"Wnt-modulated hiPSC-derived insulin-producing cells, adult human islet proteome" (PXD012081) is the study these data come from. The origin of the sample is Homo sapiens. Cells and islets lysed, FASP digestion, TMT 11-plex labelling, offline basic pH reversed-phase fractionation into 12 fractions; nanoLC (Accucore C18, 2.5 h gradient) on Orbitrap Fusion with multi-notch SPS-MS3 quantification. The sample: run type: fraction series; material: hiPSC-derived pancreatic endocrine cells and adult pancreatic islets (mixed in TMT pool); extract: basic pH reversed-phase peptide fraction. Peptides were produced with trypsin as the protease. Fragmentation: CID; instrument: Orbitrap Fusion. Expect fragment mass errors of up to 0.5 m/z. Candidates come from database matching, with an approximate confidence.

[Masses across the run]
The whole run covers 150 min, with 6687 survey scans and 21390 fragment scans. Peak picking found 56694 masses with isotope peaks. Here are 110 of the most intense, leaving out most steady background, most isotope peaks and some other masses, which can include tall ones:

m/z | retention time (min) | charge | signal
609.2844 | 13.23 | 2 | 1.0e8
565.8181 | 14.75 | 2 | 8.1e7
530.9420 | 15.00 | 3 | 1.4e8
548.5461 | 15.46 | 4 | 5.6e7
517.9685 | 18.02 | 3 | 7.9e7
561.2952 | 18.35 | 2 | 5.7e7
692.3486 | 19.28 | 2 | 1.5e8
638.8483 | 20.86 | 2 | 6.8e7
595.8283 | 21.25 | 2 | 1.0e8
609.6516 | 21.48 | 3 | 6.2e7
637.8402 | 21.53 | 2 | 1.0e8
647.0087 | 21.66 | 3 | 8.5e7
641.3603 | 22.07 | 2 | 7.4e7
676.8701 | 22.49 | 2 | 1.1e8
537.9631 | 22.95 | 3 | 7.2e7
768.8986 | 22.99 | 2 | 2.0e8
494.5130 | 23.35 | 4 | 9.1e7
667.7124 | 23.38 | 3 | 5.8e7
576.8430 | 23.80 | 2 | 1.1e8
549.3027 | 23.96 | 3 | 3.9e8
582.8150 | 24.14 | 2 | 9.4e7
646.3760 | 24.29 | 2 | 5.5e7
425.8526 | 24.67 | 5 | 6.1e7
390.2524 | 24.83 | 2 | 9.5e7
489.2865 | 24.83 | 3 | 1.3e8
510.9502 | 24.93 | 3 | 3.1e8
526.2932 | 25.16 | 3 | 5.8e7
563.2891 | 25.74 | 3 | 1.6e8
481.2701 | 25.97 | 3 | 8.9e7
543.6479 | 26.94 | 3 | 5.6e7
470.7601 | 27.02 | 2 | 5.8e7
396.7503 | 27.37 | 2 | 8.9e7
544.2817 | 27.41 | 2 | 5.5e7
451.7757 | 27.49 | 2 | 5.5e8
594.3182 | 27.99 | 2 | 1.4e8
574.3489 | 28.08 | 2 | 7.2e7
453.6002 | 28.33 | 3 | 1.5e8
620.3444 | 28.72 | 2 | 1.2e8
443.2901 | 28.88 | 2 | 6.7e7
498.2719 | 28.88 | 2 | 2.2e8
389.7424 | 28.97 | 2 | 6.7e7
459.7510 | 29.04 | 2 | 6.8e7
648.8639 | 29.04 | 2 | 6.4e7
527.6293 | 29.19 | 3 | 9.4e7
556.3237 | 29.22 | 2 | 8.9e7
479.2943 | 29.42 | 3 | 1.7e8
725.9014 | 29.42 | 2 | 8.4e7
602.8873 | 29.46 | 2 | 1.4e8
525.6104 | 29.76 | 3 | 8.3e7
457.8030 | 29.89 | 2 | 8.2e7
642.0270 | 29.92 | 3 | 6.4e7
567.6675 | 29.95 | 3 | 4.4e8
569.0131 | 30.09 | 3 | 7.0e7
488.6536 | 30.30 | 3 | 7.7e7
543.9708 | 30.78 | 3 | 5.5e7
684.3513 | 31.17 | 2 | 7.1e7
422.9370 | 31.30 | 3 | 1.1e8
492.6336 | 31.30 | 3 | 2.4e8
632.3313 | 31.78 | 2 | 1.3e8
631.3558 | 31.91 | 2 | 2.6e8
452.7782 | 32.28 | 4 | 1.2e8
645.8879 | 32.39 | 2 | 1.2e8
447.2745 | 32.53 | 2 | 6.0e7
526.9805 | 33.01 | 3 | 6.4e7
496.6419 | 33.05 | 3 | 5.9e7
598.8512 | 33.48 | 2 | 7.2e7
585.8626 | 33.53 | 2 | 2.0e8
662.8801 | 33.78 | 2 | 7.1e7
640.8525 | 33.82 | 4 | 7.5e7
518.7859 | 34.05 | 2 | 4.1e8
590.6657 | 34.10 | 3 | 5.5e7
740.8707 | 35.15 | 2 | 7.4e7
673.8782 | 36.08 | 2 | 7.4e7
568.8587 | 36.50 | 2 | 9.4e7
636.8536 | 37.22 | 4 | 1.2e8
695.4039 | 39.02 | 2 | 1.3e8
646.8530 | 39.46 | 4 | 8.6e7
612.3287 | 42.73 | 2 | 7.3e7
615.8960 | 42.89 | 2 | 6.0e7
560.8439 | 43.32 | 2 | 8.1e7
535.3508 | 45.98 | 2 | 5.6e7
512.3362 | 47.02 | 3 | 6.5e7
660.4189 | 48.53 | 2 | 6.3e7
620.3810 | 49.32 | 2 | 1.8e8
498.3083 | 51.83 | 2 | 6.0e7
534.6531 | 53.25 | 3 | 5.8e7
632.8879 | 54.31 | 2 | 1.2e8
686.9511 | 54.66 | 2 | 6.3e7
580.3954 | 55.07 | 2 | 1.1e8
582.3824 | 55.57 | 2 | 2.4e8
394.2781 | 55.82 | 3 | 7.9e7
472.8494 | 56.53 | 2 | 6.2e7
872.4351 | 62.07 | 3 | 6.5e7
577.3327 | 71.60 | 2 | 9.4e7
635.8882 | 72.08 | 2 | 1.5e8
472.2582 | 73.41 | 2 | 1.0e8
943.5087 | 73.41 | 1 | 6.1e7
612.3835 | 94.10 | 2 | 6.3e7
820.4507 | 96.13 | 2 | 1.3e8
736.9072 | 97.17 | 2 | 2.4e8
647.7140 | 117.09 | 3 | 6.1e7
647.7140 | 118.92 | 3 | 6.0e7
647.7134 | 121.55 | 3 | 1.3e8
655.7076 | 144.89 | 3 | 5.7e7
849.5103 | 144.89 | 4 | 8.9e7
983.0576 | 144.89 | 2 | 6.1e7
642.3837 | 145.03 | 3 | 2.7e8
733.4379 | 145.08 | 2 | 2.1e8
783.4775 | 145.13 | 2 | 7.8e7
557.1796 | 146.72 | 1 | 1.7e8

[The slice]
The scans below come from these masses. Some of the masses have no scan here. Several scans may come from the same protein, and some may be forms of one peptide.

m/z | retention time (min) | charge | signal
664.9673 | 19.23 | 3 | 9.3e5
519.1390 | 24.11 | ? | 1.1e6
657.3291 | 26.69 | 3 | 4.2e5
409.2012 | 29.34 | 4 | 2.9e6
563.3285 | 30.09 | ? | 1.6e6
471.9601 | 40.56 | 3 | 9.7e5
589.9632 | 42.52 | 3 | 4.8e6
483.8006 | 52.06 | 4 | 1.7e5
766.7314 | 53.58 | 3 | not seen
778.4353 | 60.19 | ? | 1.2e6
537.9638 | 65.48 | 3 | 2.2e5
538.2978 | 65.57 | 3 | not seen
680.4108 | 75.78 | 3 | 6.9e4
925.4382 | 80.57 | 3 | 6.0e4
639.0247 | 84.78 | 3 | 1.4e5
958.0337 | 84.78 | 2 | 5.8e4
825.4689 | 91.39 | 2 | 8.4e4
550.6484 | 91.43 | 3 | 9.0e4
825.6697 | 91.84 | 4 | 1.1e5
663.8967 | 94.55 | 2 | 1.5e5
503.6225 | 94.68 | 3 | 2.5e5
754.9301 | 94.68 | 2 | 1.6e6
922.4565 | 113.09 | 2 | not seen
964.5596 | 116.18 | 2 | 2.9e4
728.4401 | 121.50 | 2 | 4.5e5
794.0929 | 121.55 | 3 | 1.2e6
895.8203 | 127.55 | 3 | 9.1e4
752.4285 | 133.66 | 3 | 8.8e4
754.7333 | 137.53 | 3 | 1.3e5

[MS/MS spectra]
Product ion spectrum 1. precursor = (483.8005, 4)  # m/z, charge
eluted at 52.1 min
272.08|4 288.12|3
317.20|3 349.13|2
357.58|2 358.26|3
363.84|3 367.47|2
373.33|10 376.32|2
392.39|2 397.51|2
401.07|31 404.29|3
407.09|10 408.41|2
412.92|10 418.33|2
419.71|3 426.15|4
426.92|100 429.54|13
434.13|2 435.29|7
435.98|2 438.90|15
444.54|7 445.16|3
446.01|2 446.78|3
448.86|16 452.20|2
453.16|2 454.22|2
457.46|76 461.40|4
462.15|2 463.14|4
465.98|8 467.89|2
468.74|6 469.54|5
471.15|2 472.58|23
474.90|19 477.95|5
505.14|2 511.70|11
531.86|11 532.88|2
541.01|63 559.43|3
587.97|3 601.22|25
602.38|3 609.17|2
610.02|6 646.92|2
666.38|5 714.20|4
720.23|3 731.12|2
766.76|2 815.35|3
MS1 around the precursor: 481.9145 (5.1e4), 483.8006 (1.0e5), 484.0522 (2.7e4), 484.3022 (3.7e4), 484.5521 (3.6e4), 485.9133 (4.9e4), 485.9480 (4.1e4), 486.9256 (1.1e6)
Best hit: (tmt)-QK(tmt)HPPATLEAIIR (confident, 99%)
From: Lysine-specific demethylase 5C (KDM5C, P41229) (or a close relative)
Peaks accounted for: [(288.12, "y2"), (401.07, "y3"), (601.22, "y5"), (714.20, "y6"), (815.35, "y7"), (541.01, "y10++"), (426.92, "b3++"), (373.33, "b6+++"), (407.09, "b7+++"), (531.86, "y10-H2O++"), (602.38, "y5 isotope")]

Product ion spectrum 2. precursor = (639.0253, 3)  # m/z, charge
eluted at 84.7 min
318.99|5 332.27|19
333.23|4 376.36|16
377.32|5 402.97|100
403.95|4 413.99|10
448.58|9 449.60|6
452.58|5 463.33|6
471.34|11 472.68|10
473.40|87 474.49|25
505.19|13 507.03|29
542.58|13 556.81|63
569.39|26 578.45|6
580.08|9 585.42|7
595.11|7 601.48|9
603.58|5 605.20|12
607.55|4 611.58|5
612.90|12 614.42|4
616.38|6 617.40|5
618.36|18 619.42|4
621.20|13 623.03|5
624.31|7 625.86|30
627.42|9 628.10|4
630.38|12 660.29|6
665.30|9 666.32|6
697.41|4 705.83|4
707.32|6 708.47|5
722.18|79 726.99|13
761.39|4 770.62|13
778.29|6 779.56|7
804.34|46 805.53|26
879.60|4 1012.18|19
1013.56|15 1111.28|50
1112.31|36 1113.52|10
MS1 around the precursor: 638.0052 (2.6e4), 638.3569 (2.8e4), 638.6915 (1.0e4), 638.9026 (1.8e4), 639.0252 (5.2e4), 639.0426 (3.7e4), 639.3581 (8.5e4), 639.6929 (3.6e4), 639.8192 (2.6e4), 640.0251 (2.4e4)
Best hit: (tmt)-LQPEEADVPAYPK(tmt) (confident, 99%)
From: Death-inducer obliterator 1 (DIDO1, Q9BTC0)
Peaks accounted for: [(376.36, "y1"), (473.40, "y2"), (707.32, "y4"), (804.34, "y5"), (402.97, "y5++"), (471.34, "b2"), (697.41, "b4"), (507.03, "b7++"), (1111.28, "b8"), (605.20, "b9++"), (722.18, "b11++"), (770.62, "b12++"), (618.36, "y3-H2O"), (665.30, "y10-H2O++"), (761.39, "b12-H2O++"), (377.32, "y1 isotope"), (474.49, "y2 isotope"), (619.42, "y3-H2O isotope"), (805.53, "y5 isotope"), (1112.31, "b8 isotope")]

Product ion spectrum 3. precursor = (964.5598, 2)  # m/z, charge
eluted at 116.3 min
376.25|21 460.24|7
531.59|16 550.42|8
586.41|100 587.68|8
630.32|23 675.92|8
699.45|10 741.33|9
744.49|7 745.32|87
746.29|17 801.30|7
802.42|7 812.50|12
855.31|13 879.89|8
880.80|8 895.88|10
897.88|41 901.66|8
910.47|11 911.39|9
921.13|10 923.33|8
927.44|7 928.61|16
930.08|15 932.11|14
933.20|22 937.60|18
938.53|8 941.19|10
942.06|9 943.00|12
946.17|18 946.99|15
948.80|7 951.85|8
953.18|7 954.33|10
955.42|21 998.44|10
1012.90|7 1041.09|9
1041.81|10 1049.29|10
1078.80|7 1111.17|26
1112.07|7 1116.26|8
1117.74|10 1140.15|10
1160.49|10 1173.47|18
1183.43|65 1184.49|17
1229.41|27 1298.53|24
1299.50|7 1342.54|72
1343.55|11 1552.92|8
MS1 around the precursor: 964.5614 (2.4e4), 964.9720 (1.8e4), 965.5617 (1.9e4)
Best hit: (tmt)-ETAVN(deam)GQGELIPLK(tmt) (probable, 95%)
From: Bridge-like lipid transfer protein family member 3A (BLTP3A, Q6BDS2)
Peaks accounted for: [(376.25, "y1"), (586.41, "y3"), (699.45, "y4"), (812.50, "y5"), (998.44, "y7"), (1183.43, "y9"), (1298.53, "y10"), (460.24, "b2"), (630.32, "b4"), (745.32, "b5"), (802.42, "b6"), (1229.41, "b10"), (1342.54, "b11"), (955.42, "parent-H2O++"), (746.29, "b5 isotope"), (1184.49, "y9 isotope"), (1299.50, "y10 isotope"), (1343.55, "b11 isotope")]

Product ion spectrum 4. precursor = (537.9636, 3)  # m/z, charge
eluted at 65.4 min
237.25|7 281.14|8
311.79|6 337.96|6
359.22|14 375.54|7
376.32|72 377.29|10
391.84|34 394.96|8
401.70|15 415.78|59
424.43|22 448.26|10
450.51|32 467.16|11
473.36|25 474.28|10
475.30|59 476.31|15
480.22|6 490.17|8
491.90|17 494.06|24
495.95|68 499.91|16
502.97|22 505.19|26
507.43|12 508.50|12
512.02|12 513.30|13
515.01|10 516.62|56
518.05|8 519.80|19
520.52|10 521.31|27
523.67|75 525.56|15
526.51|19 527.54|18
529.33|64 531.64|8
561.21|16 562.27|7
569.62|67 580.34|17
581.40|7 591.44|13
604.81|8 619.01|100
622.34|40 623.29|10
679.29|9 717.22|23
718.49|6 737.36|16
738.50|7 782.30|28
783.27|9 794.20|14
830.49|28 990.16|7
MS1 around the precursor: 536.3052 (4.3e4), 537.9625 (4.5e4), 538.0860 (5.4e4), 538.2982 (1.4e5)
Best hit: (tmt)-QAC(cam)QIC(cam)FVK(tmt) (confident, 99%)
From: Zinc finger CCCH domain-containing protein 7A (ZC3H7A, Q8IWR0)
Peaks accounted for: [(376.32, "y1"), (475.30, "y2"), (622.34, "y3"), (311.79, "y3++"), (782.30, "y4"), (391.84, "y4++"), (448.26, "y5++"), (717.22, "b4"), (830.49, "b5"), (415.78, "b5++"), (495.95, "b6++"), (569.62, "b7++"), (619.01, "b8++"), (561.21, "a3"), (359.22, "b4++ or y1-NH3"), (377.29, "y1 isotope"), (476.31, "y2 isotope"), (623.29, "y3 isotope"), (783.27, "y4 isotope")]

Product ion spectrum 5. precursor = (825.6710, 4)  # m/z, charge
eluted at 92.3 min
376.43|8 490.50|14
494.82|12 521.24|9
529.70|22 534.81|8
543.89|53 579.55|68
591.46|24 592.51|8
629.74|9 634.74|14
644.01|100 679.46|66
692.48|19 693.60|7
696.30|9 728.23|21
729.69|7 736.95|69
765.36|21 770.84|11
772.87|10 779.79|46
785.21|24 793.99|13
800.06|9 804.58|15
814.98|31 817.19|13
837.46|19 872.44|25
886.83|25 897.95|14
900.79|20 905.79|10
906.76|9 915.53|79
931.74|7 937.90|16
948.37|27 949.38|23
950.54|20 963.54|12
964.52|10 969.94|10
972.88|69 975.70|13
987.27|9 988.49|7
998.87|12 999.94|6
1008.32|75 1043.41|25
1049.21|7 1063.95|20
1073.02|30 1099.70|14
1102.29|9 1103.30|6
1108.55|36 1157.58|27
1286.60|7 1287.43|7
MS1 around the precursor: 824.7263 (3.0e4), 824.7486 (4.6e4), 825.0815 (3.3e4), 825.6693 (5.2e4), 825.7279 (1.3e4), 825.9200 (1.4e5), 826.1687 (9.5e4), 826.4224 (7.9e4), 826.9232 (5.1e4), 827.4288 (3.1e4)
Best hit: (tmt)-YSVLQ(deam)QHAEANGVDGVDALDTASHTNK(tmt) (possible, 40%) or (tmt)-YSVLQQ(deam)HAEANGVDGVDALDTASHTNK(tmt) (possible, 40%) or (tmt)-YSVLQQHAEAN(deam)GVDGVDALDTASHTNK(tmt) (unlikely, 15%)
From: Sortilin (SORT1, Q99523)
Peaks accounted for (first sequence): [(376.43, "y1"), (490.50, "y2"), (728.23, "y4"), (987.27, "y7"), (779.79, "y13++"), (692.48, "b4"), (543.89, "b7++"), (1157.58, "b8"), (679.46, "b10++"), (900.79, "b15++"), (1043.41, "b18++"), (1099.70, "b19++"), (975.70, "b26+++"), (579.55, "b8++ or b3"), (591.46, "y3 or y15+++"), (644.01, "b9++ or y10++"), (693.60, "b4 isotope")]

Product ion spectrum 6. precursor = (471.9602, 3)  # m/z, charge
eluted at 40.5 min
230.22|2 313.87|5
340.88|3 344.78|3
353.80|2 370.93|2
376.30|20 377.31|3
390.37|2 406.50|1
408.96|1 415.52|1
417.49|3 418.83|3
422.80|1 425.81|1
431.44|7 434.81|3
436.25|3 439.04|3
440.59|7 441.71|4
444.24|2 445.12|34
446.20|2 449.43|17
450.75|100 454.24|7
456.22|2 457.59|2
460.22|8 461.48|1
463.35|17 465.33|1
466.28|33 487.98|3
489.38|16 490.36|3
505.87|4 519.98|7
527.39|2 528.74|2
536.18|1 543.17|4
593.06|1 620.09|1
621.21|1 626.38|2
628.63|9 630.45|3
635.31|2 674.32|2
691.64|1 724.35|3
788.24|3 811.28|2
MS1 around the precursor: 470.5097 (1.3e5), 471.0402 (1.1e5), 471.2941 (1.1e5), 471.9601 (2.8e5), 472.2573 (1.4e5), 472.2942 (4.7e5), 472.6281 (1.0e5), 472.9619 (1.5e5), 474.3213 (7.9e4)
Best hit: (tmt)-ILAM(ox)NHLK(tmt) (confident, 99%)
From: HEAT repeat-containing protein 1 (HEATR1, Q9H583)
Peaks accounted for: [(376.30, "y1"), (489.38, "y2"), (444.24, "y5++"), (456.22, "b2"), (527.39, "b3"), (463.35, "b6++"), (519.98, "b7++"), (466.28, "parent-H2O+++"), (377.31, "y1 isotope"), (490.36, "y2 isotope")]

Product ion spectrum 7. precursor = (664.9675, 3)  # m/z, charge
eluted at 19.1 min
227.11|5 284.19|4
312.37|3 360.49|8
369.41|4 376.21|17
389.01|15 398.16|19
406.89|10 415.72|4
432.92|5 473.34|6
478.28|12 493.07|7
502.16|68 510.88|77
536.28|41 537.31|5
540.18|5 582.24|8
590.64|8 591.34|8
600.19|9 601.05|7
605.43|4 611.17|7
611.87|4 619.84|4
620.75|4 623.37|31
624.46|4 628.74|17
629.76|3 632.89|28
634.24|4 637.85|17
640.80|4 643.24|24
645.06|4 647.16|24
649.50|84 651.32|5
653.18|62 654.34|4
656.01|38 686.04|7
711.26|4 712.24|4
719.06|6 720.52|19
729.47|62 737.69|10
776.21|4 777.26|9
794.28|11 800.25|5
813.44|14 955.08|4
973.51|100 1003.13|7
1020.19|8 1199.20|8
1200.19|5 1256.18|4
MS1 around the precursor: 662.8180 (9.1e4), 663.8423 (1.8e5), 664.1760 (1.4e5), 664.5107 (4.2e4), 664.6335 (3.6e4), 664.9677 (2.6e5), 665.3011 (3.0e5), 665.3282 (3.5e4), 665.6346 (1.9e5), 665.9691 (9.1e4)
Best hit: (tmt)-YM(ox)N(deam)GTC(cam)PEGNSC(cam)K(tmt) (probable, 85%)
From: Zinc finger CCCH domain-containing protein 7A (ZC3H7A, Q8IWR0)
Peaks accounted for: [(376.21, "y1"), (536.28, "y2"), (623.37, "y3"), (312.37, "y3++"), (737.69, "y4"), (369.41, "y4++"), (794.28, "y5"), (510.88, "y7++"), (540.18, "b2"), (813.44, "b5"), (973.51, "b6"), (600.19, "b8++"), (628.74, "b9++"), (686.04, "b10++"), (729.47, "b11++"), (605.43, "y3-H2O"), (777.26, "y5-NH3"), (478.28, "b6-H2O++"), (619.84, "b9-H2O++"), (720.52, "b11-H2O++ or y4-NH3"), (537.31, "y2 isotope"), (624.46, "y3 isotope")]

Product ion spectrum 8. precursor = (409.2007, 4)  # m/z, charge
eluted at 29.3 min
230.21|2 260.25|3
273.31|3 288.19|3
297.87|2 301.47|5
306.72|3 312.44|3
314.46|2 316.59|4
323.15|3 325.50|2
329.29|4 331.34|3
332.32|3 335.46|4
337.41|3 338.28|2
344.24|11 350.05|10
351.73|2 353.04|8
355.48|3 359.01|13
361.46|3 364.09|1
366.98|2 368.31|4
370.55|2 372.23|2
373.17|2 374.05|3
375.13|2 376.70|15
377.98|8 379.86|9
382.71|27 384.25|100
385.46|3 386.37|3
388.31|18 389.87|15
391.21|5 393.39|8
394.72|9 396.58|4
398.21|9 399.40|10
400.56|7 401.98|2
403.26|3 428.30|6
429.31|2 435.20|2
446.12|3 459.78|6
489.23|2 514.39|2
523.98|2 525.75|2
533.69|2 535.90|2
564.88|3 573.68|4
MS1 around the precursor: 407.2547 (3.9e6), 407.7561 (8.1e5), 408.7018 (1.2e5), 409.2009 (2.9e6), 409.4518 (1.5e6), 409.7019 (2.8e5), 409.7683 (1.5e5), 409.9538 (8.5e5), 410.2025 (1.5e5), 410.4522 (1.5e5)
Best hit: unidentified

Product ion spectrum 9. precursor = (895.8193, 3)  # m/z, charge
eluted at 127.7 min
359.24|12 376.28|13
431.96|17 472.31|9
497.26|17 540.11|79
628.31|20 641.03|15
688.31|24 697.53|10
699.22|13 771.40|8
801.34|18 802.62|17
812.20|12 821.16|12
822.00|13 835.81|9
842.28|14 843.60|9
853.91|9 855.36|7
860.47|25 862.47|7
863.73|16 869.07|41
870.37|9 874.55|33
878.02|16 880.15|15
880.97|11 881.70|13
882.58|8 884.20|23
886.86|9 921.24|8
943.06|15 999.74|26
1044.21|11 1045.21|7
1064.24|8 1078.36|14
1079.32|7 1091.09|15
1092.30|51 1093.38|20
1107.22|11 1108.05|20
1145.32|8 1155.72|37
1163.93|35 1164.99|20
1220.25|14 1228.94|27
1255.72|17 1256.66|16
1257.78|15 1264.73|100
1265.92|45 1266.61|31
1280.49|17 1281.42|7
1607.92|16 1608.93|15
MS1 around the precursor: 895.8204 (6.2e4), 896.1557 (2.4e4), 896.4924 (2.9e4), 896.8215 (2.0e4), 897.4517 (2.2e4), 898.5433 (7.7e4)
Best hit: (tmt)-EISELNETFLSDSEK(tmt)EK(tmt) (confident, 99%)
From: GRIP and coiled-coil domain-containing protein 2 (GCC2, Q8IWJ2)
Peaks accounted for: [(376.28, "y1"), (862.47, "y3"), (431.96, "y3++"), (1078.36, "y5"), (540.11, "y5++"), (1280.49, "y7"), (641.03, "y7++"), (697.53, "y8++"), (771.40, "y9++"), (943.06, "y12++"), (999.74, "y13++"), (1064.24, "y14++"), (1108.05, "y15++"), (1163.93, "y16++"), (472.31, "b2"), (688.31, "b4"), (801.34, "b5"), (1145.32, "b8"), (1091.09, "b15++"), (1155.72, "b16++"), (359.24, "b1 or y1-NH3"), (1079.32, "y5 isotope"), (1281.42, "y7 isotope")]

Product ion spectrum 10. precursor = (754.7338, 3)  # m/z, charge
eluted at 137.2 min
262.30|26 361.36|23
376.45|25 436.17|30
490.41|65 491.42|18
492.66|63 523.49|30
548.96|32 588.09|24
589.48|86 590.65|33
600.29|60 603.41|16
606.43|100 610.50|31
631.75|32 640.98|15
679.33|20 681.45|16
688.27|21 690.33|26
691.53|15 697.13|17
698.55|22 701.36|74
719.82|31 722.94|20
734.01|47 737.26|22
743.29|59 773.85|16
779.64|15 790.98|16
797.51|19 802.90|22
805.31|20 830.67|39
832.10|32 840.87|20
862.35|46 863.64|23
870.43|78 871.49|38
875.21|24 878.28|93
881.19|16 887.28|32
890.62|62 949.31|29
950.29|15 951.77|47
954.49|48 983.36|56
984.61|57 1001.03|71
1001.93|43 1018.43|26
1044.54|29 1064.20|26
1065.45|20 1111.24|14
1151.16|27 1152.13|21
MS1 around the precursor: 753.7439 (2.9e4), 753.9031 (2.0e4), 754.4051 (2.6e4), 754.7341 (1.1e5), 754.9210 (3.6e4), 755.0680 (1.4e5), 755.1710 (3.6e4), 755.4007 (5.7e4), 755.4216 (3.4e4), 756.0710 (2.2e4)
Best hit: (tmt)-M(ox)VIPALIQSDSGDSIEVSR (confident, 99%)
From: HEAT repeat-containing protein 1 (HEATR1, Q9H583)
Peaks accounted for: [(262.30, "y2"), (361.36, "y3"), (490.41, "y4"), (603.41, "y5"), (690.33, "y6"), (805.31, "y7"), (862.35, "y8"), (949.31, "y9"), (697.13, "y13++"), (589.48, "b3"), (870.43, "b6"), (983.36, "b7"), (600.29, "b9++"), (701.36, "b11++"), (830.67, "b14++"), (887.28, "b15++"), (951.77, "b16++"), (1001.03, "b17++"), (1044.54, "b18++"), (491.42, "y4 isotope"), (590.65, "b3 isotope"), (691.53, "y6 isotope"), (871.49, "b6 isotope"), (950.29, "y9 isotope")]

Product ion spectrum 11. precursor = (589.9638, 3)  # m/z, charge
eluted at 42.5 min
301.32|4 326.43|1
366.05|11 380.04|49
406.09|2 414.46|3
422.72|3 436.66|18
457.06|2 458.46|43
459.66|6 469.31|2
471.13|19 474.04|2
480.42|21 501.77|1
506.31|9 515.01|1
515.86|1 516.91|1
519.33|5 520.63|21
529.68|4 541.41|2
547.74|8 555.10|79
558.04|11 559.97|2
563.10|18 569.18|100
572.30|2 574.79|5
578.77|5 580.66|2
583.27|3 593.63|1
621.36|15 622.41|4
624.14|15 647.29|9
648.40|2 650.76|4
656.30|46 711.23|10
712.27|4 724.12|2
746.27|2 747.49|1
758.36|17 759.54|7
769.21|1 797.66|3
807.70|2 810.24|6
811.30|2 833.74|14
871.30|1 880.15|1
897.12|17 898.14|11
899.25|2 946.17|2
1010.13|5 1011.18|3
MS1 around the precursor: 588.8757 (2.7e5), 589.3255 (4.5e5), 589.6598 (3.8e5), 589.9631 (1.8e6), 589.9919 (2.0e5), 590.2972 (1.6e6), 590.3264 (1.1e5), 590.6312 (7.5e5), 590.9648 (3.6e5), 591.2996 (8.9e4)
Best hit: (tmt)-LDYHISVQNM(ox)M(ox)R (confident, 99%)
From: ATP synthase peripheral stalk subunit b, mitochondrial (ATP5PB, P24539)
Peaks accounted for: [(583.27, "y4"), (711.23, "y5"), (810.24, "y6"), (897.12, "y7"), (656.30, "y10++"), (458.46, "b2"), (621.36, "b3"), (758.36, "b4"), (380.04, "b4++"), (436.66, "b5++"), (724.12, "b10++"), (647.29, "y10-NH3++ or y10-H2O++"), (459.66, "b2 isotope"), (622.41, "b3 isotope"), (712.27, "y5 isotope"), (759.54, "b4 isotope"), (811.30, "y6 isotope"), (898.14, "y7 isotope")]

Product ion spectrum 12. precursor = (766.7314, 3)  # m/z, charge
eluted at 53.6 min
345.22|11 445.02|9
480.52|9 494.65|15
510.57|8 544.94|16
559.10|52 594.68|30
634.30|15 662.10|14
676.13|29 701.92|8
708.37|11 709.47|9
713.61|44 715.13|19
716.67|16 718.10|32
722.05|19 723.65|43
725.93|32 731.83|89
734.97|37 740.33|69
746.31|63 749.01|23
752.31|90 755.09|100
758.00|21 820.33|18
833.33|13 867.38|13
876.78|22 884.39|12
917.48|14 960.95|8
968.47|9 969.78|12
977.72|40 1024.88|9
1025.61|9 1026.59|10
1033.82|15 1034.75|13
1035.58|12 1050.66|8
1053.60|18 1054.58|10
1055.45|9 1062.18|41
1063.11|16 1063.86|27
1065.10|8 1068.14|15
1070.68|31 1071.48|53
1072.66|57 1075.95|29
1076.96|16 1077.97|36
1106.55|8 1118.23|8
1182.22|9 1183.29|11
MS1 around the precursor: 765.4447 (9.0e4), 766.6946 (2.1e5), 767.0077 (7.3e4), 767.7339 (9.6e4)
Best hit: (tmt)-DGEK(tmt)VEAYQWSVSEGR (confident, 99%)
From: Phospholipase A-2-activating protein (PLAA, Q9Y263)
Peaks accounted for: [(634.30, "y6"), (820.33, "y7"), (884.39, "y13++"), (977.72, "y15++"), (345.22, "b1"), (445.02, "b4++"), (559.10, "b6++"), (594.68, "b7++"), (676.13, "b8++"), (740.33, "b9++"), (833.33, "b10++"), (876.78, "b11++"), (969.78, "b13++"), (1053.60, "b15-H2O++")]

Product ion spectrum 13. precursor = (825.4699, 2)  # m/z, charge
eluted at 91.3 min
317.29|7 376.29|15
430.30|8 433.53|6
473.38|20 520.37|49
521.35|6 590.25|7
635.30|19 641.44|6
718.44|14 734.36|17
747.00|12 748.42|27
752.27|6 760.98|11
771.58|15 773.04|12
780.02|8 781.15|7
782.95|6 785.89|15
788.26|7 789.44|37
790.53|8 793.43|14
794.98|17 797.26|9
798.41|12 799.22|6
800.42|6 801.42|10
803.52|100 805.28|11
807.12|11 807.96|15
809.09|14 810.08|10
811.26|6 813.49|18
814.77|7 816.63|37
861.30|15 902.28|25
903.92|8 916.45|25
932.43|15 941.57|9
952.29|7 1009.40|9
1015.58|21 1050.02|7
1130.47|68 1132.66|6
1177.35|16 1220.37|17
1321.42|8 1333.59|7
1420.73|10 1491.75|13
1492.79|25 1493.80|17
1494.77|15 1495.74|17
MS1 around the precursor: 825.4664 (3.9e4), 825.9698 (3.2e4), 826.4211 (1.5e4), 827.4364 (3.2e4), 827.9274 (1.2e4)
Best hit: (tmt)-SIC(cam)QAILDSGK(tmt) (confident, 99%)
From: LanC-like protein 3 (LANCL3, Q6ZV70)
Peaks accounted for: [(376.29, "y1"), (520.37, "y3"), (635.30, "y4"), (748.42, "y5"), (861.30, "y6"), (932.43, "y7"), (1220.37, "y9"), (1333.59, "y10"), (317.29, "b1"), (430.30, "b2"), (590.25, "b3"), (718.44, "b4"), (789.44, "b5"), (902.28, "b6"), (1015.58, "b7"), (1130.47, "b8"), (816.63, "parent-H2O++"), (521.35, "y3 isotope"), (790.53, "b5 isotope")]

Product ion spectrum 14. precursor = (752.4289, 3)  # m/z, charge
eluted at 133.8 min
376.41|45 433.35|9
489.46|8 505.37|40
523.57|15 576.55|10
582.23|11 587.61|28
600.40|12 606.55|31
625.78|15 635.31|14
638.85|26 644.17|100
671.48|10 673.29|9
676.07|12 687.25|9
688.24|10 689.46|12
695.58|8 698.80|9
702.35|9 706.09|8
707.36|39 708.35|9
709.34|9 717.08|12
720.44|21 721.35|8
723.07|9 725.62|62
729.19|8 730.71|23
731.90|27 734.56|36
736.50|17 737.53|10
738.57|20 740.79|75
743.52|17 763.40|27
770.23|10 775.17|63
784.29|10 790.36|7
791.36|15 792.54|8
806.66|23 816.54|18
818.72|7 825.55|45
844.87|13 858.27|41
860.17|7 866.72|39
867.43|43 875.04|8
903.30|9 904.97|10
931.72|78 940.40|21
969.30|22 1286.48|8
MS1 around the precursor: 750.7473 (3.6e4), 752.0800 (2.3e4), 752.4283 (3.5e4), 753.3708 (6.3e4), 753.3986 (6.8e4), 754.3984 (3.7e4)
Best hit: (tmt)-TVGIYPNAQIYVTTEK(tmt) (confident, 99%)
From: Alpha-N-acetylgalactosaminide alpha-2,6-sialyltransferase 3 (ST6GALNAC3, Q8NDV1)
Peaks accounted for: [(376.41, "y1"), (505.37, "y2"), (606.55, "y3"), (707.36, "y4"), (806.66, "y5"), (698.80, "y10++"), (600.40, "b4"), (763.40, "b5"), (523.57, "b8++"), (587.61, "b9++"), (644.17, "b10++"), (725.62, "b11++"), (775.17, "b12++"), (825.55, "b13++"), (816.54, "b13-H2O++"), (931.72, "b15-H2O++"), (689.46, "y4-H2O or y10-H2O++"), (708.35, "y4 isotope")]

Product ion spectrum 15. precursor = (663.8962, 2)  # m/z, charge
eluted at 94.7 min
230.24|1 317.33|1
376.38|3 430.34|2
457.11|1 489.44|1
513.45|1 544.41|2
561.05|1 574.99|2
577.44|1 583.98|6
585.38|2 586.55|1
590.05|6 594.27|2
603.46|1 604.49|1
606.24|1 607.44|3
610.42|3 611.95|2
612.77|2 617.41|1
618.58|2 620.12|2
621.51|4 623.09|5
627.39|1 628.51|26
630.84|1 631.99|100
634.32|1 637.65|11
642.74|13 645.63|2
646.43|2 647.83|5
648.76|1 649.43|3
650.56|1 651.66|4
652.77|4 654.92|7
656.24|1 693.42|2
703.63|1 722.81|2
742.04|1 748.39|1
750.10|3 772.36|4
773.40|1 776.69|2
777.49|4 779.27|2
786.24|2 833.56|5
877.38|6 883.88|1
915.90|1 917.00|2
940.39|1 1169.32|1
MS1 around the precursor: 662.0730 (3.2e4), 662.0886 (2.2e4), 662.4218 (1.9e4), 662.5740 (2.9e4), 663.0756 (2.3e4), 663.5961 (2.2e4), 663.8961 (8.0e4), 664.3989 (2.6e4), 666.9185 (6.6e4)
Best hit: (tmt)-SIM(ox)FNLK(tmt) (possible, 55%) or (tmt)-SLM(ox)FNLK(tmt) (unlikely, 35%)
From: Death-inducer obliterator 1 (DIDO1, Q9BTC0) (or a close relative)
Peaks accounted for (first sequence): [(376.38, "y1"), (654.92, "parent-H2O++")]

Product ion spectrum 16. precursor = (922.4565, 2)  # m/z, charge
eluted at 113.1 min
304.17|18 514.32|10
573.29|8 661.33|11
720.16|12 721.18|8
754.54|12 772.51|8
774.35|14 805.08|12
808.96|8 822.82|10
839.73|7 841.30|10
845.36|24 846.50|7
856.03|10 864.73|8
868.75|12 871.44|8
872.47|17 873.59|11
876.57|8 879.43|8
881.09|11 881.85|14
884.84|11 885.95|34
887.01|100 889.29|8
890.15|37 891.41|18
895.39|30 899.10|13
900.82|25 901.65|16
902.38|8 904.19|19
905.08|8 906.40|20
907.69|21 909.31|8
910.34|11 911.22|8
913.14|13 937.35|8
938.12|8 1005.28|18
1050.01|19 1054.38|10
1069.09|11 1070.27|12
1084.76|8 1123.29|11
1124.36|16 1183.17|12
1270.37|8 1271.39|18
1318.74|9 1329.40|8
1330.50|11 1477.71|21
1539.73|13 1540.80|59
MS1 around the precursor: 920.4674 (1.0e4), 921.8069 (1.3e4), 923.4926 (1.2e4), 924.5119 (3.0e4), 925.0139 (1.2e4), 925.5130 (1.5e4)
Best hit: (tmt)-HFFLYGEFPGDER via the M+1 peak (likely, 80%)
From: DNA repair protein XRCC1 (XRCC1, P18887), if the peptide is right
Peaks accounted for: [(304.17, "y2"), (573.29, "y5"), (720.16, "y6"), (906.40, "y8"), (1329.40, "y11"), (514.32, "b2"), (661.33, "b3"), (774.35, "b4"), (937.35, "b5"), (1539.73, "b11"), (889.29, "y8-NH3"), (913.14, "parent-H2O++")]

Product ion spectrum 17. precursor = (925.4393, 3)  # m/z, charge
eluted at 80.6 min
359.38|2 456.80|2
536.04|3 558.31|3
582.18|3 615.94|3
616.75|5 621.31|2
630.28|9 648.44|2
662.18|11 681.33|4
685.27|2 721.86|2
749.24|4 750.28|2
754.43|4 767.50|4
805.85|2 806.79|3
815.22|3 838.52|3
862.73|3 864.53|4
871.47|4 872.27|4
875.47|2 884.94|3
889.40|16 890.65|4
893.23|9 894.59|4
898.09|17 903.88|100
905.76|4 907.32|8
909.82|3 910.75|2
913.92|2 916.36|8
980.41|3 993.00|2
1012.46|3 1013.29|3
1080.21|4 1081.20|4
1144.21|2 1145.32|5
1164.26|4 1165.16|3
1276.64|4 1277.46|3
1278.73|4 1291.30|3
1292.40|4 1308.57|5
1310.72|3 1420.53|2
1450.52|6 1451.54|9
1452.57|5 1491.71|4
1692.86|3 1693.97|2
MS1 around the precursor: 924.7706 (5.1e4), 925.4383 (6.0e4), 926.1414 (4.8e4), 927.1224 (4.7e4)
Best hit: (tmt)-K(tmt)M(ox)QNWC(cam)PSWSEDETLC(cam)AR via the M+2 peak (likely, 65%)
From: Eukaryotic translation initiation factor 2A (EIF2A, Q9BY44), if the peptide is right
Peaks accounted for: [(749.24, "y6"), (1450.52, "y12"), (805.85, "y13++"), (662.18, "b6++"), (1692.86, "b9"), (1012.46, "b12++"), (750.28, "y6 isotope"), (1693.97, "b9 isotope")]

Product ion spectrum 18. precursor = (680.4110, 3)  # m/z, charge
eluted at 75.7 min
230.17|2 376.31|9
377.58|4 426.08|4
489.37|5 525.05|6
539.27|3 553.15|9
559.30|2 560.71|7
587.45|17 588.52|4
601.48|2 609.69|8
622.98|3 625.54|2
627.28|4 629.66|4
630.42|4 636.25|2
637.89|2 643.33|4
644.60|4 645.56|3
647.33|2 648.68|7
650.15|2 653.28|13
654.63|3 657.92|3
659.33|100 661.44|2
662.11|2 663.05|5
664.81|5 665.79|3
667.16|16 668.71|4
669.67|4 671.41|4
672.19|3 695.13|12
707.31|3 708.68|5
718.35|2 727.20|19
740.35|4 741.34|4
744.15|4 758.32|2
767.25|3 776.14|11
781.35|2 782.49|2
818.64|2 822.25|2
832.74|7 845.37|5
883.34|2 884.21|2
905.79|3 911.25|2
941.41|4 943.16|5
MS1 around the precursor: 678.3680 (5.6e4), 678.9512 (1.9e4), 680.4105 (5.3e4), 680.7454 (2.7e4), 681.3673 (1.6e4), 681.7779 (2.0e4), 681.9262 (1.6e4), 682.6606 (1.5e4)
Best hit: (tmt)-K(tmt)PPPPELDM(ox)AIK(tmt) (confident, 99%)
From: UPF0690 protein C1orf52 (C1orf52, Q8N6N3)
Peaks accounted for: [(376.31, "y1"), (489.37, "y2"), (707.31, "y4"), (727.20, "y11++"), (587.45, "b1"), (553.15, "b6++"), (609.69, "b7++"), (667.16, "b8++"), (776.14, "b10++"), (588.52, "b1 isotope")]

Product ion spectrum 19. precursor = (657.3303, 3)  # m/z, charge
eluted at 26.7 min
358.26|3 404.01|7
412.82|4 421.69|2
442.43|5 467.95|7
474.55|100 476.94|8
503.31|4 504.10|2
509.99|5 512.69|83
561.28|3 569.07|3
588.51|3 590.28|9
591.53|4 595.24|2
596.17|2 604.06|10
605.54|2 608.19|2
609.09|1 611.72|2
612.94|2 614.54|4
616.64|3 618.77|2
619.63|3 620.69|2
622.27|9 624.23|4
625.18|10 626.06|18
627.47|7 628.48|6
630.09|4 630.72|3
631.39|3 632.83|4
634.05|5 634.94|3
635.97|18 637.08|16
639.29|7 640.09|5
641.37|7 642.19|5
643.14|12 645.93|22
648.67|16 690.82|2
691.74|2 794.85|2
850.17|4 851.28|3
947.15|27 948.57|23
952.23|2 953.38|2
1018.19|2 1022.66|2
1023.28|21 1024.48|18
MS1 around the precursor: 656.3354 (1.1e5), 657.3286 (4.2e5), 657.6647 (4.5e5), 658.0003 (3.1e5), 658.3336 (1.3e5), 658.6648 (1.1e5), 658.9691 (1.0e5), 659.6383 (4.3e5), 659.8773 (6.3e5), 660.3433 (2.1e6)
Best hit: (tmt)-QGPGGPTQAPPYPGM(ox)NR (confident, 99%)
From: AT-rich interactive domain-containing protein 1B (ARID1B, Q8NFD5)
Peaks accounted for: [(590.28, "y5"), (850.17, "y7"), (947.15, "y8"), (474.55, "y8++"), (624.23, "y11++"), (569.07, "b4"), (626.06, "b5"), (476.94, "b8++"), (1023.28, "b9"), (512.69, "b9++"), (608.19, "b5-H2O"), (851.28, "y7 isotope"), (1024.48, "b9 isotope")]

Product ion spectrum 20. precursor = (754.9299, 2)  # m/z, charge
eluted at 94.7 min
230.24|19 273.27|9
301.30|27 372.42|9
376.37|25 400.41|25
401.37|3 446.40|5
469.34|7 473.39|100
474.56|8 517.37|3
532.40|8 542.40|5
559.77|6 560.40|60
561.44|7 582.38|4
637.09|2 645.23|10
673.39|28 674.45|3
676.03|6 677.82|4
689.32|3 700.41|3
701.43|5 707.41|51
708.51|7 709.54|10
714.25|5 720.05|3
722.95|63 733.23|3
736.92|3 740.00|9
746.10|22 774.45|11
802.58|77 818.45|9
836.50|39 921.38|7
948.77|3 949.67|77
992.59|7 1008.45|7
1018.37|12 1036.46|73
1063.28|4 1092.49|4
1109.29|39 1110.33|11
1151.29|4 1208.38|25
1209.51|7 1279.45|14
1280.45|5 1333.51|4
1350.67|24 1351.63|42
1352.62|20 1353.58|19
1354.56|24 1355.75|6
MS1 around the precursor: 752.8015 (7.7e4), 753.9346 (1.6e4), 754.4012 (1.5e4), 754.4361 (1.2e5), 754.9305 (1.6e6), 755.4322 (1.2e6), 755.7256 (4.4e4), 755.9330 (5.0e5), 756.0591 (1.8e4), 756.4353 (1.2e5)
Best hit: (tmt)-AVC(cam)LEFSPK(tmt) (confident, 99%)
From: Eukaryotic translation initiation factor 2A (EIF2A, Q9BY44)
Peaks accounted for: [(376.37, "y1"), (473.39, "y2"), (707.41, "y4"), (836.50, "y5"), (949.67, "y6"), (1109.29, "y7"), (301.30, "b1"), (400.41, "b2"), (673.39, "b4"), (802.58, "b5"), (1036.46, "b7"), (818.45, "y5-H2O"), (1092.49, "y7-NH3"), (273.27, "a1"), (372.42, "a2"), (532.40, "a3"), (774.45, "a5"), (560.40, "y3 or b3"), (746.10, "parent-H2O++"), (401.37, "b2 isotope"), (474.56, "y2 isotope"), (674.45, "b4 isotope"), (708.51, "y4 isotope"), (1110.33, "y7 isotope")]

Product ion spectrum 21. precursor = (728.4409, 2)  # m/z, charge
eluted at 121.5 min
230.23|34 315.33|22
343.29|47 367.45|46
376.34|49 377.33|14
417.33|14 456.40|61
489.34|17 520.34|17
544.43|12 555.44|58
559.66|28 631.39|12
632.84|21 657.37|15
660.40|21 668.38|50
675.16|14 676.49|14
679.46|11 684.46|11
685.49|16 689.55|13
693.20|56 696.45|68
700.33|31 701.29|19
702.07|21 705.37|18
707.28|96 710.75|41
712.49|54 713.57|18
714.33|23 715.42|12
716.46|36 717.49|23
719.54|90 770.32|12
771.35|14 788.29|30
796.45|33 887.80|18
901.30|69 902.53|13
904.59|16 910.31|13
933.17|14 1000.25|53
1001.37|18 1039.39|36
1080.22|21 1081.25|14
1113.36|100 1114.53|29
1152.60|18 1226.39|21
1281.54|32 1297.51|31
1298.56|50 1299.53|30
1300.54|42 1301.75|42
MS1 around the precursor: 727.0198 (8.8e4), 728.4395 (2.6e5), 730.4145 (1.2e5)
Best hit: (tmt)-ILVLQNELER (confident, 99%)
From: UV radiation resistance-associated gene protein (UVRAG, Q9P2Y5)
Peaks accounted for: [(417.33, "y3"), (660.40, "y5"), (788.29, "y6"), (901.30, "y7"), (1000.25, "y8"), (1113.36, "y9"), (343.29, "b1"), (456.40, "b2"), (555.44, "b3"), (668.38, "b4"), (796.45, "b5"), (910.31, "b6"), (1039.39, "b7"), (1152.60, "b8"), (1281.54, "b9"), (770.32, "y6-H2O"), (315.33, "a1"), (719.54, "parent-H2O++"), (1001.37, "y8 isotope"), (1114.53, "y9 isotope")]

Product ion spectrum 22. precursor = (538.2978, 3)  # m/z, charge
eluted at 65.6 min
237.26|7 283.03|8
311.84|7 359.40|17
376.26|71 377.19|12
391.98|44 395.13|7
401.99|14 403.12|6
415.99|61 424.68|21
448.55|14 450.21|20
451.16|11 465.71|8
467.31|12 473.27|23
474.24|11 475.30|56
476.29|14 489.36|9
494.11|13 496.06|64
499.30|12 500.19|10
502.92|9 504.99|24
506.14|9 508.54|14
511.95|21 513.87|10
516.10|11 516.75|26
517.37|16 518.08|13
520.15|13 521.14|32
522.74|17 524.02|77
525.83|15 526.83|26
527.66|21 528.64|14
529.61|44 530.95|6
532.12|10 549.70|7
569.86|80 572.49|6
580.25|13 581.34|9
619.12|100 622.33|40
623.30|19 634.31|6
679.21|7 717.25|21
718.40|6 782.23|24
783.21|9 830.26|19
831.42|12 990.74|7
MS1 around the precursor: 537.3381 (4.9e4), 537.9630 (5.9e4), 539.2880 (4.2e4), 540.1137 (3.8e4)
Best hit: (tmt)-QAC(cam)QIC(cam)FVK(tmt) via the M+1 peak (confident, 98%)
From: Zinc finger CCCH domain-containing protein 7A (ZC3H7A, Q8IWR0)
Peaks accounted for: [(376.26, "y1"), (475.30, "y2"), (622.33, "y3"), (311.84, "y3++"), (391.98, "y4++"), (717.25, "b4"), (359.40, "b4++"), (830.26, "b5"), (415.99, "b5++"), (496.06, "b6++"), (619.12, "b8++"), (532.12, "parent-H2O+++"), (377.19, "y1 isotope"), (476.29, "y2 isotope"), (623.30, "y3 isotope"), (718.40, "b4 isotope"), (831.42, "b5 isotope")]

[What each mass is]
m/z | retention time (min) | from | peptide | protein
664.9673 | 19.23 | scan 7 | (tmt)-YM(ox)N(deam)GTC(cam)PEGNSC(cam)K(tmt) | ZC3H7A
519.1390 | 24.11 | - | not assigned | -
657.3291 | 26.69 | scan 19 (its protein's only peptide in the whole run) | (tmt)-QGPGGPTQAPPYPGM(ox)NR | ARID1B (rests on one peptide)
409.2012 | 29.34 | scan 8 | not assigned | -
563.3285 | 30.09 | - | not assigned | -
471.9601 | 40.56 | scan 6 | (tmt)-ILAM(ox)NHLK(tmt) | HEATR1
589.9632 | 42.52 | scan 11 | (tmt)-LDYHISVQNM(ox)M(ox)R | ATP5PB
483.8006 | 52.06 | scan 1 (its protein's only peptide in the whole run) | (tmt)-QK(tmt)HPPATLEAIIR | KDM5C (or a close relative) (rests on one peptide)
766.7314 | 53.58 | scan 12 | (tmt)-DGEK(tmt)VEAYQWSVSEGR | PLAA
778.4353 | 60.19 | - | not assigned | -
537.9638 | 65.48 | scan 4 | (tmt)-QAC(cam)QIC(cam)FVK(tmt) | ZC3H7A
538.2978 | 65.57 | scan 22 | (tmt)-QAC(cam)QIC(cam)FVK(tmt) via the M+1 peak | ZC3H7A
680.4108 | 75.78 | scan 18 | (tmt)-K(tmt)PPPPELDM(ox)AIK(tmt) | C1orf52
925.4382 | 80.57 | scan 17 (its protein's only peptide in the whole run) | (tmt)-K(tmt)M(ox)QNWC(cam)PSWSEDETLC(cam)AR via the M+2 peak (uncertain) | EIF2A, if the peptide is right (rests on one peptide)
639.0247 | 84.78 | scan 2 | (tmt)-LQPEEADVPAYPK(tmt) | DIDO1
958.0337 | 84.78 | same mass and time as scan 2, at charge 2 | (tmt)-LQPEEADVPAYPK(tmt) | DIDO1
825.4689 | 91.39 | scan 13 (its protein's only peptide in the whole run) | (tmt)-SIC(cam)QAILDSGK(tmt) | LANCL3 (rests on one peptide)
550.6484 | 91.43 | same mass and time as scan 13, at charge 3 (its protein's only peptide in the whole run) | (tmt)-SIC(cam)QAILDSGK(tmt) | LANCL3 (rests on one peptide)
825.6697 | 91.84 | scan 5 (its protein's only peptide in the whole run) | (tmt)-YSVLQ(deam)QHAEANGVDGVDALDTASHTNK(tmt) (site uncertain) | SORT1 (rests on one peptide)
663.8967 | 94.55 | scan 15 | (tmt)-SIM(ox)FNLK(tmt) (I or L uncertain) | DIDO1 (or a close relative)
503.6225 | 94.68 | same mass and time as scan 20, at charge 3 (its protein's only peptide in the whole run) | (tmt)-AVC(cam)LEFSPK(tmt) | EIF2A (rests on one peptide)
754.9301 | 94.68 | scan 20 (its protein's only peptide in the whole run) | (tmt)-AVC(cam)LEFSPK(tmt) | EIF2A (rests on one peptide)
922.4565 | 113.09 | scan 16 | (tmt)-HFFLYGEFPGDER via the M+1 peak (uncertain) | XRCC1, if the peptide is right
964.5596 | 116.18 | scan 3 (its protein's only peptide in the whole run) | (tmt)-ETAVN(deam)GQGELIPLK(tmt) | BLTP3A (rests on one peptide)
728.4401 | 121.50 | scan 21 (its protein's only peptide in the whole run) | (tmt)-ILVLQNELER | UVRAG (rests on one peptide)
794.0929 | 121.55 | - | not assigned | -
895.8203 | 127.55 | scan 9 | (tmt)-EISELNETFLSDSEK(tmt)EK(tmt) | GCC2
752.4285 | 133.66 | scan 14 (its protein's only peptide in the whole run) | (tmt)-TVGIYPNAQIYVTTEK(tmt) | ST6GALNAC3 (rests on one peptide)
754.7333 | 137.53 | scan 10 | (tmt)-M(ox)VIPALIQSDSGDSIEVSR | HEATR1

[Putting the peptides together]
- Scans 2 and 15: 2 peptides of Death-inducer obliterator 1 (DIDO1, Q9BTC0). These scans cover residues 727-733 and 1218-1230 of its 2240 residues. 1 of the peptides could also come from a close relative.
- Scans 4, 7 and 22: 2 peptides of Zinc finger CCCH domain-containing protein 7A (ZC3H7A, Q8IWR0). These scans cover residues 444-452 and 910-922 of its 971 residues.
- Scans 6 and 10: 2 peptides of HEAT repeat-containing protein 1 (HEATR1, Q9H583). These scans cover residues 496-503 and 1352-1370 of its 2144 residues.